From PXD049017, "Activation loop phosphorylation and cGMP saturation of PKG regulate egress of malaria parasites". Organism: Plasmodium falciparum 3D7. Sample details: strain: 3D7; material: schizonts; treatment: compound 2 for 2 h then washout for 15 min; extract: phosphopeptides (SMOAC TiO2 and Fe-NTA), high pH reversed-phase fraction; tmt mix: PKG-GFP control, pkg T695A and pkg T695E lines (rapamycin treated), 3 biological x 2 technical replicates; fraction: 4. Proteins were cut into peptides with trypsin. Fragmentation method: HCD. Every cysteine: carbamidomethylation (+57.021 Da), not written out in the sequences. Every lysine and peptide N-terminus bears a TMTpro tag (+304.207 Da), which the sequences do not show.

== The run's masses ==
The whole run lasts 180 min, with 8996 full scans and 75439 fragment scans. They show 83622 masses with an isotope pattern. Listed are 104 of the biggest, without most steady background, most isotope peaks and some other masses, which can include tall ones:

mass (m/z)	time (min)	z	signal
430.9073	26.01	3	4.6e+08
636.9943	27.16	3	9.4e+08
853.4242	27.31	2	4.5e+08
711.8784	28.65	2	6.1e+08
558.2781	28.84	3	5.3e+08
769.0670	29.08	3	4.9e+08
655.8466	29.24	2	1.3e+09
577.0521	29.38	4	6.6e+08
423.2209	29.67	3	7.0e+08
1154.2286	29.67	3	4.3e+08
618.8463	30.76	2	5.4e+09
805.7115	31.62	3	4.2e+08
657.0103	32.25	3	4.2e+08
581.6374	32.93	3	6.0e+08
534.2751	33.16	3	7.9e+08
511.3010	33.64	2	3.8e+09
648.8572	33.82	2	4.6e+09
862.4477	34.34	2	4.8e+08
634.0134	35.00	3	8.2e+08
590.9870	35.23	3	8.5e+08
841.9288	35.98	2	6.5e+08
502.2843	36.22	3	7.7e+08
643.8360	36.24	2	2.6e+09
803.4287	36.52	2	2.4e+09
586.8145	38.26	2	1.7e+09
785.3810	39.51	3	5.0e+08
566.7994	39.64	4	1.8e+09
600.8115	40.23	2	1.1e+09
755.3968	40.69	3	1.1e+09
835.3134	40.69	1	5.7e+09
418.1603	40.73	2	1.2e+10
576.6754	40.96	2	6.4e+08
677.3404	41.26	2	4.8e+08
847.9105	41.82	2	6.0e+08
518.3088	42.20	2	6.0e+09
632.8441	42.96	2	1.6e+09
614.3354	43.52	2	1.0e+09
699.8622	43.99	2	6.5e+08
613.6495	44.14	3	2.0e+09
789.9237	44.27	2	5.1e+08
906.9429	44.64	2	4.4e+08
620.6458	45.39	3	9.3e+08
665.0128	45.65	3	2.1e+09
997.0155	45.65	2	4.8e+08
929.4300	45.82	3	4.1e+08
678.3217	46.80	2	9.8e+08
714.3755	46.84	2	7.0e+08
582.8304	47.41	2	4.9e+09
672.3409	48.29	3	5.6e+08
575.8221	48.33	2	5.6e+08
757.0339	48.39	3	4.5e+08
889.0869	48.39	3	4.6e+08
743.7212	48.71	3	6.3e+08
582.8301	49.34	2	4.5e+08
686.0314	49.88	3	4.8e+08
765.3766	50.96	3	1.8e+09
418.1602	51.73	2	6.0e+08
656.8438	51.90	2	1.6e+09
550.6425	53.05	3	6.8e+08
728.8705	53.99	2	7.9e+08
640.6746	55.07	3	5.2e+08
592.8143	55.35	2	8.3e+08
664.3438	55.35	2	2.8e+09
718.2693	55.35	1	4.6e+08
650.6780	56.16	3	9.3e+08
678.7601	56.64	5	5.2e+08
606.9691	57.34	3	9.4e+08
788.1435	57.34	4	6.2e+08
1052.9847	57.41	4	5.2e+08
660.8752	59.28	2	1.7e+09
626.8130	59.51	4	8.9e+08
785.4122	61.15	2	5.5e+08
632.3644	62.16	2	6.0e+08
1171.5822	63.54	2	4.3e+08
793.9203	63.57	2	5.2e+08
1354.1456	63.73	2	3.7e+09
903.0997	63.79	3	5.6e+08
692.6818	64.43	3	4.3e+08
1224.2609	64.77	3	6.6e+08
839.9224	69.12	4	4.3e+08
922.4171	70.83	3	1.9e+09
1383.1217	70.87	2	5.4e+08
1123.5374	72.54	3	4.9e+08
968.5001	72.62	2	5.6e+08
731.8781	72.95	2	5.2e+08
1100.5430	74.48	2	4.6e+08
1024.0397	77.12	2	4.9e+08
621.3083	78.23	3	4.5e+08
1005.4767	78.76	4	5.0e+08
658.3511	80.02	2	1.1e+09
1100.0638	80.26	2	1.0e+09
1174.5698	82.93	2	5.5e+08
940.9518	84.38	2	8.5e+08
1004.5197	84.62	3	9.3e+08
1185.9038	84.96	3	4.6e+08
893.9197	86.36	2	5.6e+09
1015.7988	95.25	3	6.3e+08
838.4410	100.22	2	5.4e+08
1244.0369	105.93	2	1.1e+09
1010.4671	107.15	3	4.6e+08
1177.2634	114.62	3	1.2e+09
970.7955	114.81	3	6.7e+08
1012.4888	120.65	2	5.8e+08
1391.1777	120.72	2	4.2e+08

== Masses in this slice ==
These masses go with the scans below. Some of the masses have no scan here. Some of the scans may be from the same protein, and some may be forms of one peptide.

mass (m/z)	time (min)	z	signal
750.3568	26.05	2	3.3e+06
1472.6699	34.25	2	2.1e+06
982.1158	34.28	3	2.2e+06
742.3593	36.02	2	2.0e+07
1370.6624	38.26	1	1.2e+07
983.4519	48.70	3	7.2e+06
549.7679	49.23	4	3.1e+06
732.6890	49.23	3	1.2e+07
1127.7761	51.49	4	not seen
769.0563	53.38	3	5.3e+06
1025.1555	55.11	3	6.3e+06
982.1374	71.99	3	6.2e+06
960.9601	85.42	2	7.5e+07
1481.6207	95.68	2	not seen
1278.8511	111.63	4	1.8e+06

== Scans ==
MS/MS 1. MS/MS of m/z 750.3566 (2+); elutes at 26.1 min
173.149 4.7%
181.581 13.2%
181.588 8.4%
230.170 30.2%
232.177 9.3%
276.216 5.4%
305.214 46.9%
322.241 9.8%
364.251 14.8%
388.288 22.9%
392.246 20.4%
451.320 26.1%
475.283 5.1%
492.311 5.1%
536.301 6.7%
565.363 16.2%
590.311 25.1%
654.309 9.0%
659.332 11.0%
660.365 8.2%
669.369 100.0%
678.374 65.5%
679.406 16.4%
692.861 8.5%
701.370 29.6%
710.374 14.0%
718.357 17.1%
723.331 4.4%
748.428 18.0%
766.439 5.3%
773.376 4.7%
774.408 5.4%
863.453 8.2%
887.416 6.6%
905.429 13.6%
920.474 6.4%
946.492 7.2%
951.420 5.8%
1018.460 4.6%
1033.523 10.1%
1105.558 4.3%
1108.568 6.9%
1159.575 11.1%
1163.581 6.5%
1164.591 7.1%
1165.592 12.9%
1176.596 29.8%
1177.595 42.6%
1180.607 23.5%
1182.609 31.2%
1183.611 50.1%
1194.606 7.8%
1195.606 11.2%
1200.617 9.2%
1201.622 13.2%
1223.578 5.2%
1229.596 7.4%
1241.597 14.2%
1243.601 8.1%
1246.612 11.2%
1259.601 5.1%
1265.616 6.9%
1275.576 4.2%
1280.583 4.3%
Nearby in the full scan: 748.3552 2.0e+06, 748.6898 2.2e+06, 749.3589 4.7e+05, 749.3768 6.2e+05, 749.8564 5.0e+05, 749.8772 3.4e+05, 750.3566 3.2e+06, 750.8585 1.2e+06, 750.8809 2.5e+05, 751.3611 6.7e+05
Peptide matches: {"SM(ox)DS(ph)NNK": "99%"}
What each peak is: y1 (451.32); y2 (565.36); y3 (679.41); b1 (392.25); b3 (654.31); y4-H3PO4 (748.43); y5-H3PO4 (863.45); b2-CH4SO (475.28); b3-CH4SO (590.31); b4-H3PO4 (723.33); b6-H3PO4 (951.42); a1 (364.25); prec-H3PO4++ (701.37); prec-CH4SO++ (718.36); intact tag (305.21)

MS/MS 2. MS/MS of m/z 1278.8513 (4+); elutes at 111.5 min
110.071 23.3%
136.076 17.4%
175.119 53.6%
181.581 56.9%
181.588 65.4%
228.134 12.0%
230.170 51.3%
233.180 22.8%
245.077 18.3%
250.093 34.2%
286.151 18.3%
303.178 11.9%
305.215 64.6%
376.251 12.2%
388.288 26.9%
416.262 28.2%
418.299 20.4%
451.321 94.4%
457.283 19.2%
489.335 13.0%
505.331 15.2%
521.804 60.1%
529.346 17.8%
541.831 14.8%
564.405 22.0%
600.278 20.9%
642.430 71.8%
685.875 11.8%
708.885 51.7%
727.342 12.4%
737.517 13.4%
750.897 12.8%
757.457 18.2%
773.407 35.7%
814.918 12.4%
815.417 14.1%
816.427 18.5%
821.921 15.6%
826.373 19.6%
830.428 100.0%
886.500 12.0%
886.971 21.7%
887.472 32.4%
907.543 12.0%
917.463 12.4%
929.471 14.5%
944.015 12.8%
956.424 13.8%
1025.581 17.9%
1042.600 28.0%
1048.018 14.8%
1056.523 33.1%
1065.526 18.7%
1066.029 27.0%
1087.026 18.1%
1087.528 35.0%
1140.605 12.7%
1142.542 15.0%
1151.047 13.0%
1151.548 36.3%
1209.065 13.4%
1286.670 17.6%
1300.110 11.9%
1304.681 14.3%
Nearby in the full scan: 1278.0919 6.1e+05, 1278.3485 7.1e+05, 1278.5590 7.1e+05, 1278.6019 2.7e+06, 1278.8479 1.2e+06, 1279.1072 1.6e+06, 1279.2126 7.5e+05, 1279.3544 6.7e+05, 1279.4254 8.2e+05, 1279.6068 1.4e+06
Peptide matches: {"KNTEGYDENILNDEGNLS(ph)DEGEEVEEENVDERDLILQR at M+2": "65%", "KNTEGYDENILNDEGNLS(ph)DEGEEVEEEN(deam)VDERDLILQR at M+1": "15%", "KNTEGYDENILN(deam)DEGNLS(ph)DEGEEVEEENVDERDLILQR at M+1": "5%"}
A deamidated peptide is hard to tell from a heavier isotope of the unmodified one.
What each peak is, taking the likeliest candidate: y1 (175.12); y2 (303.18); y3 (416.26); y4 (529.35); y5 (642.43); y6 (757.46); y7++ (457.28); y8 (1042.60); y8++ (521.80); y11++ (685.88); y13++ (814.92); y19++ (1151.05); y24+++ (956.42); b1 (737.52); b7++ (708.89); b8++ (773.41); b9++ (830.43); b10++ (886.97); y2-NH3 (286.15); y8-NH3 (1025.58); y9-NH3 (1140.61); b9-NH3++ (821.92); internal NI (228.13); internal DE (245.08); Y immonium (136.08); intact tag (305.22); y13++ isotope (815.42); b10++ isotope (887.47); y19++ isotope (1151.55)

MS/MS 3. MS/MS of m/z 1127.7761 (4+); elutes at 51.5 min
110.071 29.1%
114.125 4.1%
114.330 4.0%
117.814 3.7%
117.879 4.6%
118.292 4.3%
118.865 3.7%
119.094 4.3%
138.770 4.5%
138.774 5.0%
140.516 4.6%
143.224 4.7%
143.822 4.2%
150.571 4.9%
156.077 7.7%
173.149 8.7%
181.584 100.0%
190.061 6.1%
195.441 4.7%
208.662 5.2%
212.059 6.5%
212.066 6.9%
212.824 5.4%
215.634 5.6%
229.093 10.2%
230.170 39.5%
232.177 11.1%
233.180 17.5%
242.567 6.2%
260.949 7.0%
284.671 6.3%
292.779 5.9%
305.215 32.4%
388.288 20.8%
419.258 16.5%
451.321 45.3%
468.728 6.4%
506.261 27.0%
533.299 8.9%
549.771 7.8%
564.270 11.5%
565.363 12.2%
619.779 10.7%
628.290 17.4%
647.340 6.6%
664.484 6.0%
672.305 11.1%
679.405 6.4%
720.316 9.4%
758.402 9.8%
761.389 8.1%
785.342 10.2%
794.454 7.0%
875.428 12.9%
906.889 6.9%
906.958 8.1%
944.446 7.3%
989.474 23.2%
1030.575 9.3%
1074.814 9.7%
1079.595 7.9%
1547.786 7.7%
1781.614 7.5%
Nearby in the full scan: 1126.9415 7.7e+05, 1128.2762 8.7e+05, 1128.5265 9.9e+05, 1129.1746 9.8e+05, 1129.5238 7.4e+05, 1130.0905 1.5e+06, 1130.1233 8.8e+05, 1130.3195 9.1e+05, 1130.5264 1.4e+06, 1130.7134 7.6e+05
Peptide matches: {"NNNNNNHESNEENQNSFIKDEDNYDNNNNK": "90%"}
What each peak is: y1 (451.32); y2 (565.36); y3 (679.41); b1 (419.26); b2 (533.30); b3 (647.34); b4 (761.39); b5 (875.43); b6 (989.47); b8++ (628.29); b8-NH3++ (619.78); b10-NH3++ (720.32); H immonium (110.07); intact tag (305.22)

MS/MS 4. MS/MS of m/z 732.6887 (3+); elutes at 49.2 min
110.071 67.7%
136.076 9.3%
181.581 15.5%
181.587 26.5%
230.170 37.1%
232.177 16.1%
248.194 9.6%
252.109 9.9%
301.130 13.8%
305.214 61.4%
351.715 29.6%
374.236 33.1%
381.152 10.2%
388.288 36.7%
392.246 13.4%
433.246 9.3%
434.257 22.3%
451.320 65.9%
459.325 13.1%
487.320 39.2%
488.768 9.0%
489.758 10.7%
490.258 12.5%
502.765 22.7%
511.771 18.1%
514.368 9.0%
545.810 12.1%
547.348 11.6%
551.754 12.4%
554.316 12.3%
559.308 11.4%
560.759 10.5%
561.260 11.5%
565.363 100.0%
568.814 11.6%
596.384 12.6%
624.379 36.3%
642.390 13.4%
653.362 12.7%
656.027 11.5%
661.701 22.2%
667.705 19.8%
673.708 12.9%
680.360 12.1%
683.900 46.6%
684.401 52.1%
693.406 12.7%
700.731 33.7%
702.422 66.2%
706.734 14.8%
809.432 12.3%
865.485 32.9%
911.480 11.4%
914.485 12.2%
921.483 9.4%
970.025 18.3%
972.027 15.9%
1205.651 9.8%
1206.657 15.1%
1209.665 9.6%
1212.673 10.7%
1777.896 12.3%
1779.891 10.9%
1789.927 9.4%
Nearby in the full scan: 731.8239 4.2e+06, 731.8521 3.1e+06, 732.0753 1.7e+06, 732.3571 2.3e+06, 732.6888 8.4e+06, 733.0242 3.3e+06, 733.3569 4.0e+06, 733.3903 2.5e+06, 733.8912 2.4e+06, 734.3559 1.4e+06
Peptide matches: {"SIHT(ph)S(ph)NNIYHNK": "70%", "S(ph)IHTS(ph)NNIYHNK": "20%", "S(ph)IHT(ph)SNNIYHNK": "10%"}
Positional isomers that this scan does not fully resolve.
What each peak is, taking the likeliest candidate: y1 (451.32); y2 (565.36); y3 (702.42); y3++ (351.72); y4 (865.49); y4++ (433.25); y7 (1206.66); b1 (392.25); b3 (642.39); b2-H2O (487.32); b3-H2O (624.38); b7-H3PO4++ (560.76); H immonium (110.07); Y immonium (136.08); intact tag (305.21); b7-H3PO4++ isotope (561.26)

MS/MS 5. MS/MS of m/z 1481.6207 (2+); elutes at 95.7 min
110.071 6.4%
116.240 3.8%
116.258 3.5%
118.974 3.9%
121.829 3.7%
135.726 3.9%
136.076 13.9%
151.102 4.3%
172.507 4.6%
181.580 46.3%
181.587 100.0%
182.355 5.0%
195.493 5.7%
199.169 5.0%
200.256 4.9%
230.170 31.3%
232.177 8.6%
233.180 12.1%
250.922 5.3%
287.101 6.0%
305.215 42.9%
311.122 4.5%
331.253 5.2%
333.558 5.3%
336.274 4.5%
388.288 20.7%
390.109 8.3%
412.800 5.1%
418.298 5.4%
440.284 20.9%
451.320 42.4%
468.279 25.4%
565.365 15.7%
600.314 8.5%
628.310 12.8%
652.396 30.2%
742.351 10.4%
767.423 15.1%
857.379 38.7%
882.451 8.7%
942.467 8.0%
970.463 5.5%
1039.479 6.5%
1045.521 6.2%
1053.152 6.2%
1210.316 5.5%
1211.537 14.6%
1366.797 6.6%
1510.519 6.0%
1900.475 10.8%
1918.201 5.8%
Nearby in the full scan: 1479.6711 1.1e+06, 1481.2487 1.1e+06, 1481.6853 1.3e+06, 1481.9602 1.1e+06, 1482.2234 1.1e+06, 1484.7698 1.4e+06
Peptide matches: {"YCNDLS(ph)GDMADYQYDDSNK": "98%"}
What each peak is: y1 (451.32); y2 (565.37); y3 (652.40); y4 (767.42); y5 (882.45); y6 (1045.52); b1 (468.28); b2 (628.31); b3 (742.35); b4 (857.38); b5 (970.46); b6-H3PO4 (1039.48); b8-H3PO4 (1211.54); a1 (440.28); a2 (600.31); a5 (942.47); internal CND (390.11); Y immonium (136.08); intact tag (305.22)

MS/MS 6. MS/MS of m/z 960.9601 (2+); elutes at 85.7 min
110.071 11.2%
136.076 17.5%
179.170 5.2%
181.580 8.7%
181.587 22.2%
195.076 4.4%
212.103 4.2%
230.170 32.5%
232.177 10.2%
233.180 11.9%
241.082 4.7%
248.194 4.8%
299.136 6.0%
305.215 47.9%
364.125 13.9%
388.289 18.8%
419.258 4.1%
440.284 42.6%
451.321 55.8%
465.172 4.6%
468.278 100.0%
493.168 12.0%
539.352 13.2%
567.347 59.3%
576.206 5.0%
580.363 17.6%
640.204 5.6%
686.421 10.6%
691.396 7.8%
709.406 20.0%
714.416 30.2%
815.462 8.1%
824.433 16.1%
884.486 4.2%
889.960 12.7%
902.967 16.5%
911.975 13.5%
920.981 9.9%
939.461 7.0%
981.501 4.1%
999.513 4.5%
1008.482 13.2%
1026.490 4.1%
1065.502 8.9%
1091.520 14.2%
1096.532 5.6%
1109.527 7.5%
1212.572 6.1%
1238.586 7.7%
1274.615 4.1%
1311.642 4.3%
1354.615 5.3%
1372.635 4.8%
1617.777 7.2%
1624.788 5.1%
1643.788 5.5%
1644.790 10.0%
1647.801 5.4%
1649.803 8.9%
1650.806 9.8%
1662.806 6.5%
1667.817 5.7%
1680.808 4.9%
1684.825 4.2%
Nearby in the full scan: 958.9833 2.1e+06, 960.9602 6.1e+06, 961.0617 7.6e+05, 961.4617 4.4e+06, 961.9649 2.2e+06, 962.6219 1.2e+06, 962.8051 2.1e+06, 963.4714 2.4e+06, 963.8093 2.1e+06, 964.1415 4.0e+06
Peptide matches: {"YVFTS(ph)DDEEK": "95%"}
What each peak is: y1 (451.32); y2 (580.36); y3 (709.41); y4 (824.43); y5 (939.46); b1 (468.28); b2 (567.35); b3 (714.42); b4 (815.46); y3-H2O (691.40); y6-H3PO4 (1008.48); y7-H3PO4 (1109.53); b5-H3PO4 (884.49); b6-H3PO4 (999.51); b9-H3PO4 (1372.64); a1 (440.28); a2 (539.35); a3 (686.42); prec-H3PO4++ (911.98); Y immonium (136.08); intact tag (305.22)

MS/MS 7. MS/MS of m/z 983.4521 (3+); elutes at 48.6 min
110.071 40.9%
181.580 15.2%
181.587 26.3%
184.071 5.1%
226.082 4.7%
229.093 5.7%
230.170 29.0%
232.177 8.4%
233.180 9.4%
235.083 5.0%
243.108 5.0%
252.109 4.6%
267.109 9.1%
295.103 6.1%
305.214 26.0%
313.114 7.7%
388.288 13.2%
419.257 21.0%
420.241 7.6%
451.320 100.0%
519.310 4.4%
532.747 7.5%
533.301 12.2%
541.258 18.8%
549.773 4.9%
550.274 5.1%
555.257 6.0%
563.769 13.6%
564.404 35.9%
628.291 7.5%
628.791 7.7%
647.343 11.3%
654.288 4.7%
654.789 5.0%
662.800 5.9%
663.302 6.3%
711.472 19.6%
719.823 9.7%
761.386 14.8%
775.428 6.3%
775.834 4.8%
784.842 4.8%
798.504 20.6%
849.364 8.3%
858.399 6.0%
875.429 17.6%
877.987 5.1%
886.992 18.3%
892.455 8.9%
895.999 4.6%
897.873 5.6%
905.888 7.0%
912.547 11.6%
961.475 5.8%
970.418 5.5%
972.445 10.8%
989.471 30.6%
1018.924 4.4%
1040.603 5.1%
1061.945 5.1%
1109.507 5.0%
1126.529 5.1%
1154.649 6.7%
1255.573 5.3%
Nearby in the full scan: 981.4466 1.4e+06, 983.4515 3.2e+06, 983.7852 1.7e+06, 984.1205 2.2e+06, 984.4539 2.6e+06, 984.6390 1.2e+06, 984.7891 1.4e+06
Relative to scan 3, the neutral mass is about 1559.74 Da lighter. Shared peaks include scan 3's b1, b2, b3, b4, b5, b6, b8++ and y1.
Peptide matches: {"NNNNNNHES(ph)NEENQNSFIK": "99%"}
What each peak is: y1 (451.32); y2 (564.40); y3 (711.47); y4 (798.50); y5 (912.55); y6 (1040.60); y7 (1154.65); b1 (419.26); b2 (533.30); b3 (647.34); b4 (761.39); b5 (875.43); b6 (989.47); b7 (1126.53); b7++ (563.77); b8 (1255.57); b8++ (628.29); b5-NH3 (858.40); b6-NH3 (972.45); b7-NH3 (1109.51); b7-NH3++ (555.26); b9-H3PO4++ (662.80); b10-H3PO4++ (719.82); b13-H3PO4++ (905.89); a6 (961.48); internal NN (229.09); internal NQ (243.11); internal NH (252.11); internal HE (267.11); H immonium (110.07); intact tag (305.21); b8++ isotope (628.79); b9-H3PO4++ isotope (663.30)

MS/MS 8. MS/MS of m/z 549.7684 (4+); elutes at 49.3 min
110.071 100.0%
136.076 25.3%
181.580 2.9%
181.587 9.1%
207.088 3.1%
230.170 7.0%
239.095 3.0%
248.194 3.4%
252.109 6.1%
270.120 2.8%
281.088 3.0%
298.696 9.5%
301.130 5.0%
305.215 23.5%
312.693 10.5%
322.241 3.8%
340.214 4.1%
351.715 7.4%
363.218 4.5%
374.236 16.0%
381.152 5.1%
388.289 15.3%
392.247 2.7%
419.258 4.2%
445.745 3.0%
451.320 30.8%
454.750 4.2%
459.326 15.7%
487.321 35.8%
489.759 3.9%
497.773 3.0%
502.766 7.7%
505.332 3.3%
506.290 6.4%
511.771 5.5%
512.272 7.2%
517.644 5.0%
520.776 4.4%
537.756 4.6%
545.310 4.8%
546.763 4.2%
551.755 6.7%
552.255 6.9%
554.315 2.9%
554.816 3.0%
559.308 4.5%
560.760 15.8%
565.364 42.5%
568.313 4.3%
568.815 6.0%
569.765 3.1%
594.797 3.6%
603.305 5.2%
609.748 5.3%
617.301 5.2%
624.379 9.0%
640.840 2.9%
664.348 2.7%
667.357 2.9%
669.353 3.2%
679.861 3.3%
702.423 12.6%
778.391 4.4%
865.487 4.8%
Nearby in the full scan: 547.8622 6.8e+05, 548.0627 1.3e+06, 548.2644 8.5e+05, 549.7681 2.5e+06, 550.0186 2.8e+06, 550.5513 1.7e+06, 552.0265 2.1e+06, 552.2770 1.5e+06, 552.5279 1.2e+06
Peptide matches: {"S(ph)IHTS(ph)NNIYHNK": "85%", "S(ph)IHT(ph)SNNIYHNK": "10%"}
Positional isomers that this scan does not fully resolve.
What each peak is, taking the likeliest candidate: y1 (451.32); y2 (565.36); y3 (702.42); y3++ (351.72); y4 (865.49); b7++ (609.75); b2-H3PO4 (487.32); b3-H3PO4 (624.38); b3-H3PO4++ (312.69); b4-H3PO4++ (363.22); b7-H3PO4++ (560.76); b8-H3PO4++ (617.30); internal HN (252.11); internal YH (301.13); H immonium (110.07); Y immonium (136.08); intact tag (305.22)

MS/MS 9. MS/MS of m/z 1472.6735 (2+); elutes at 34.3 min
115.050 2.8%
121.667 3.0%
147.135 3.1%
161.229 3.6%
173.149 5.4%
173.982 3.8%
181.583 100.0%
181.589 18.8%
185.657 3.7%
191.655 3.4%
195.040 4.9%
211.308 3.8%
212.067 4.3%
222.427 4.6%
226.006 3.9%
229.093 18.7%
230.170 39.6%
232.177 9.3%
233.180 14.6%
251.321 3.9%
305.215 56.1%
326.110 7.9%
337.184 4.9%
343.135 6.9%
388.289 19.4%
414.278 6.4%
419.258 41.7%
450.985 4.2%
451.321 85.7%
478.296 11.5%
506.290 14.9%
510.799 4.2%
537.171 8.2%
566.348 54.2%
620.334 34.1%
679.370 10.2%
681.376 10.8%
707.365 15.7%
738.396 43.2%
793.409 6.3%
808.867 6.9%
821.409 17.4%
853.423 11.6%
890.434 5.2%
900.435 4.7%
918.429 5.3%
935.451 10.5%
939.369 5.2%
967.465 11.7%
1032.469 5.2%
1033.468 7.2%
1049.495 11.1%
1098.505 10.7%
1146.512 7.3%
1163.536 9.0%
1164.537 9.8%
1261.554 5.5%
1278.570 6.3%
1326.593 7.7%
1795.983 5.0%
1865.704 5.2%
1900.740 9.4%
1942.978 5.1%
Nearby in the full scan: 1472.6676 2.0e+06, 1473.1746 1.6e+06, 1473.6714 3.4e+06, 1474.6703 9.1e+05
Peptide matches: {"NSNSNNNNNNNINNMNDGDDK": "99%"}
What each peak is: y1 (451.32); y2 (566.35); y3 (681.38); y4 (738.40); y5 (853.42); y6 (967.47); y7 (1098.51); y9 (1326.59); b1 (419.26); b2 (506.29); b3 (620.33); b4 (707.37); b5 (821.41); b6 (935.45); b7 (1049.50); b8 (1163.54); b6-NH3 (918.43); b7-NH3 (1032.47); b8-NH3 (1146.51); a2 (478.30); a4 (679.37); a5 (793.41); internal NN (229.09); internal NNN (343.14); intact tag (305.22); b8 isotope (1164.54)

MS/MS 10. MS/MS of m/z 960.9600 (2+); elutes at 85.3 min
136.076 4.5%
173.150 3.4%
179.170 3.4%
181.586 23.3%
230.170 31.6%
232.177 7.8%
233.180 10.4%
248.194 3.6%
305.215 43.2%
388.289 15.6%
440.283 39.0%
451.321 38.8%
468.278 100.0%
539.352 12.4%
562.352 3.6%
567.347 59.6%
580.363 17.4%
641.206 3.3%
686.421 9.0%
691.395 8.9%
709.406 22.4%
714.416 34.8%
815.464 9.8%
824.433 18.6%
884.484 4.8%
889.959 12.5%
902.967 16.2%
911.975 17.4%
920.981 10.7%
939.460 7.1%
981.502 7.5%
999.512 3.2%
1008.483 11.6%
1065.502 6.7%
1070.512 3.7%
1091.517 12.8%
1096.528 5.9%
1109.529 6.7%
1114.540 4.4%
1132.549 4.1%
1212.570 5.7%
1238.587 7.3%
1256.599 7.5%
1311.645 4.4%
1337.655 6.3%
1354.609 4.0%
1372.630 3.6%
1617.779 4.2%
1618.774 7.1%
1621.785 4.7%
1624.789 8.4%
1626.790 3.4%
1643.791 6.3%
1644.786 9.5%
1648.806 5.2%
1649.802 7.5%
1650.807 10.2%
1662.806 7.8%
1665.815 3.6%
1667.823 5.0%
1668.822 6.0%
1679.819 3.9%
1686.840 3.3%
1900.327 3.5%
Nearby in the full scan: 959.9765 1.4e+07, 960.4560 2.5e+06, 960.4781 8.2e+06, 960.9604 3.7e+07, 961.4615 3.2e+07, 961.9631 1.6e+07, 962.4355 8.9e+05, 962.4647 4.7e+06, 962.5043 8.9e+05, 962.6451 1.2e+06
The same precursor as scan 6 and at about the same time. Shared peaks include scan 6's b2, b3, b4, y1, y2, y3, y4 and y5.
Peptide matches: {"YVFTS(ph)DDEEK": "99%"}
What each peak is: y1 (451.32); y2 (580.36); y3 (709.41); y4 (824.43); y5 (939.46); b1 (468.28); b2 (567.35); b3 (714.42); b4 (815.46); y2-H2O (562.35); y3-H2O (691.40); y6-H3PO4 (1008.48); y7-H3PO4 (1109.53); y8-H3PO4 (1256.60); b5-H3PO4 (884.48); b6-H3PO4 (999.51); b7-H3PO4 (1114.54); b9-H3PO4 (1372.63); a1 (440.28); a2 (539.35); a3 (686.42); prec-H3PO4++ (911.98); Y immonium (136.08); intact tag (305.22)

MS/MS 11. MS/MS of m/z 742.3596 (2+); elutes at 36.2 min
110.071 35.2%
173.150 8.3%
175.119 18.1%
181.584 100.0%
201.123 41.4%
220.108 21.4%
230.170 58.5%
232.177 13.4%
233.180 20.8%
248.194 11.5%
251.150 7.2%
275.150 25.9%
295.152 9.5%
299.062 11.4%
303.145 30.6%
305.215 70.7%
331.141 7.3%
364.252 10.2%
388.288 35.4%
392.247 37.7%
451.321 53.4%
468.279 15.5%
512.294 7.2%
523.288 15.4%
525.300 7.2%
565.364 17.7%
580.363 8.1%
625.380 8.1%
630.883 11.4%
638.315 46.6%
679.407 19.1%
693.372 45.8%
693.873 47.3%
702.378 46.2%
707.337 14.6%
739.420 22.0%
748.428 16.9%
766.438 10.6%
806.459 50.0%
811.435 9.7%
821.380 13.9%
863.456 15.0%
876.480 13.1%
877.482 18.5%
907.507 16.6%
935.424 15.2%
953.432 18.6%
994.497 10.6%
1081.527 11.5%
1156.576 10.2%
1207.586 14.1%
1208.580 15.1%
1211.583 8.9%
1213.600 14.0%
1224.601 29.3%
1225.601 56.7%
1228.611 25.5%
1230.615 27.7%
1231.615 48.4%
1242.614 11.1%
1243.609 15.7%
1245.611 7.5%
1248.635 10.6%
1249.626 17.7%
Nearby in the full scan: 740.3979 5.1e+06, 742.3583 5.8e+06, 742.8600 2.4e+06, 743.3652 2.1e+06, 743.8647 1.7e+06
Relative to scan 1, this peptide measures about 15.99 Da lighter. Shared peaks include that scan's b1, y1, y2 and y3. Moved by the same mass: scan 1's b3 to 638.32.
Peptide matches: {"SMDS(ph)NNK": "99%"}
What each peak is: y1 (451.32); y2 (565.36); y3 (679.41); b1 (392.25); b2 (523.29); b3 (638.32); y4-H3PO4 (748.43); y5-H3PO4 (863.46); y6-H3PO4 (994.50); b4-H3PO4 (707.34); b5-H3PO4 (821.38); b6-H3PO4 (935.42); a1 (364.25); prec-H3PO4++ (693.37); intact tag (305.22); prec-H3PO4++ isotope (693.87)

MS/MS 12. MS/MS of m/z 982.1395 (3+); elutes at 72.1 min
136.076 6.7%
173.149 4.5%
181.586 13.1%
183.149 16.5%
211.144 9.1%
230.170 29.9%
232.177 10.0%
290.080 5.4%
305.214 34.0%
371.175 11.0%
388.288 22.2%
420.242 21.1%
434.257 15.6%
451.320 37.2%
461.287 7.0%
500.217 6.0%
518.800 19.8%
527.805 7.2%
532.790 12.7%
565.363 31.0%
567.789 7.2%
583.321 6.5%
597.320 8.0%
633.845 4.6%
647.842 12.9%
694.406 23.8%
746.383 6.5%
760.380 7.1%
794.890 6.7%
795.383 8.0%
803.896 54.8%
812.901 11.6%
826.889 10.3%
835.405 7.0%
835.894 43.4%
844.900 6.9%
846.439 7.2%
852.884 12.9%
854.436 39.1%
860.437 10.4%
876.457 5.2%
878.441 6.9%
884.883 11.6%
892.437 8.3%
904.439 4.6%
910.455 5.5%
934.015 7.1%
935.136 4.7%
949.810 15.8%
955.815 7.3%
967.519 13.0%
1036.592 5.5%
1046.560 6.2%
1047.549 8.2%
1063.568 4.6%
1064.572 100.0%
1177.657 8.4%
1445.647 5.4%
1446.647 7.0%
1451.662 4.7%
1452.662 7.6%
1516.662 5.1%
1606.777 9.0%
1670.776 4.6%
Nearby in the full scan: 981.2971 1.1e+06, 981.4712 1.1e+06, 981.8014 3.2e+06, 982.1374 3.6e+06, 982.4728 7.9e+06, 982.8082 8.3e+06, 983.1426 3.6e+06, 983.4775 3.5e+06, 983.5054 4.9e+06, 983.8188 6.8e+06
Peptide matches: {"YFMNEQLDPINNLSNS(ph)NDK": "35%", "YFMNEQLDPINNLS(ph)NSNDK": "25%"}
Positional isomers that this scan does not fully resolve.
What each peak is, taking the likeliest candidate: y1 (451.32); b3 (746.38); b4 (860.44); y7-H3PO4 (1063.57); Y immonium (136.08); intact tag (305.21)

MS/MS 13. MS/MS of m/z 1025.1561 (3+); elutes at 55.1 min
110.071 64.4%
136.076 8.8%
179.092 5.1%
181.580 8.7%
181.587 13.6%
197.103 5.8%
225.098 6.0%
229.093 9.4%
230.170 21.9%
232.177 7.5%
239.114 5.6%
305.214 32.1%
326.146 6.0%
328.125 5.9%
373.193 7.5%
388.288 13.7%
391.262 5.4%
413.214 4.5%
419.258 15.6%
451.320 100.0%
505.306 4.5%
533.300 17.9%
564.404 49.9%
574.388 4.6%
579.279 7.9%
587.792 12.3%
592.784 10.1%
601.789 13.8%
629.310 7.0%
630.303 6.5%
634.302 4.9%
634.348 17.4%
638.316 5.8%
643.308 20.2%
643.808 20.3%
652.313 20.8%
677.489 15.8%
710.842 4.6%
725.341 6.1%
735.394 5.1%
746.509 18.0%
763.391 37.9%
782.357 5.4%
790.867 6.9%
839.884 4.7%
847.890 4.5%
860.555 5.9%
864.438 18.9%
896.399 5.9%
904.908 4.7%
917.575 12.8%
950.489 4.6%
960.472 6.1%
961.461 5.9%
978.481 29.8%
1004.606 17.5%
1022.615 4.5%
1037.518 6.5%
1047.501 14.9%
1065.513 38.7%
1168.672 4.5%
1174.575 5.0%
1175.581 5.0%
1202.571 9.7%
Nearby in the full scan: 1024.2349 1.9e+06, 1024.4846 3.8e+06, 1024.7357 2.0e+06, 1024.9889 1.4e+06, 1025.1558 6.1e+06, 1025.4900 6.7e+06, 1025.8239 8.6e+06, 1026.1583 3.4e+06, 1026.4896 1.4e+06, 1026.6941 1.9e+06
Peptide matches: {"NNTETNSHTYNNNYSGNS(ph)IIK": "99%"}
What each peak is: y1 (451.32); y2 (564.40); y3 (677.49); b1 (419.26); b2 (533.30); b3 (634.35); b4 (763.39); b5 (864.44); b6 (978.48); b7 (1065.51); b8 (1202.57); b8++ (601.79); b9++ (652.31); b11++ (790.87); b12++ (847.89); b13++ (904.91); y4-H3PO4 (746.51); y5-H3PO4 (860.56); y6-H3PO4 (917.58); y7-H3PO4 (1004.61); b6-H2O (960.47); b6-NH3 (961.46); b7-H2O (1047.50); b8-H2O++ (592.78); b9-H2O++ (643.31); b11-NH3++ (782.36); b13-NH3++ (896.40); a1 (391.26); a2 (505.31); a4 (735.39); a6 (950.49); a7 (1037.52); a8 (1174.58); internal SH-CO (197.10); internal SH (225.10); internal NN (229.09); internal HT (239.11); internal SHT (326.15); H immonium (110.07); Y immonium (136.08); intact tag (305.21); b9-H2O++ isotope (643.81); a8 isotope (1175.58)

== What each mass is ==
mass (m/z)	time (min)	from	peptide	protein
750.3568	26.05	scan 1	SM(ox)DS(ph)NNK	Uncharacterized protein (Q8IKZ0)
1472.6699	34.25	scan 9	NSNSNNNNNNNINNMNDGDDK	Uncharacterized protein (Q8IKZ0)
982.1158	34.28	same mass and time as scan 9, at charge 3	NSNSNNNNNNNINNMNDGDDK	Uncharacterized protein (Q8IKZ0)
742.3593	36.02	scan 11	SMDS(ph)NNK	Uncharacterized protein (Q8IKZ0)
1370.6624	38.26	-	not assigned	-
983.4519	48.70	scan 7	NNNNNNHES(ph)NEENQNSFIK	Uncharacterized protein (Q8IKZ0)
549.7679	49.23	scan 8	S(ph)IHTS(ph)NNIYHNK (site uncertain)	Uncharacterized protein (Q8IKZ0)
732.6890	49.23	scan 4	SIHT(ph)S(ph)NNIYHNK (site uncertain)	Uncharacterized protein (Q8IKZ0)
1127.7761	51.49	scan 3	NNNNNNHESNEENQNSFIKDEDNYDNNNNK	Uncharacterized protein (Q8IKZ0)
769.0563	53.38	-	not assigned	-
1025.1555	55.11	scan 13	NNTETNSHTYNNNYSGNS(ph)IIK	Uncharacterized protein (Q8IKZ0)
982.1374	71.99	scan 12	YFMNEQLDPINNLSNS(ph)NDK (only a guess)	Uncharacterized protein (Q8IKZ0), if the peptide is right
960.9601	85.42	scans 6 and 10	YVFTS(ph)DDEEK	Uncharacterized protein (Q8IKZ0)
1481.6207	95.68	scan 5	YCNDLS(ph)GDMADYQYDDSNK	Uncharacterized protein (Q8IKZ0)
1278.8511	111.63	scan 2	KNTEGYDENILNDEGNLS(ph)DEGEEVEEENVDERDLILQR at M+2 (uncertain)	Uncharacterized protein (Q8IKZ0)

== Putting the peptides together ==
- Scans 1, 2, 3, 4, 5, 6, 7, 8, 9, 10, 11 and 13: 9 peptides of Uncharacterized protein (PF3D7_1448300, Q8IKZ0). These scans cover residues 106-126, 152-189, 505-514, 874-924, 1034-1052, 1542-1553 and 1616-1622 of its 1641 residues. Scan 12 may belong here too.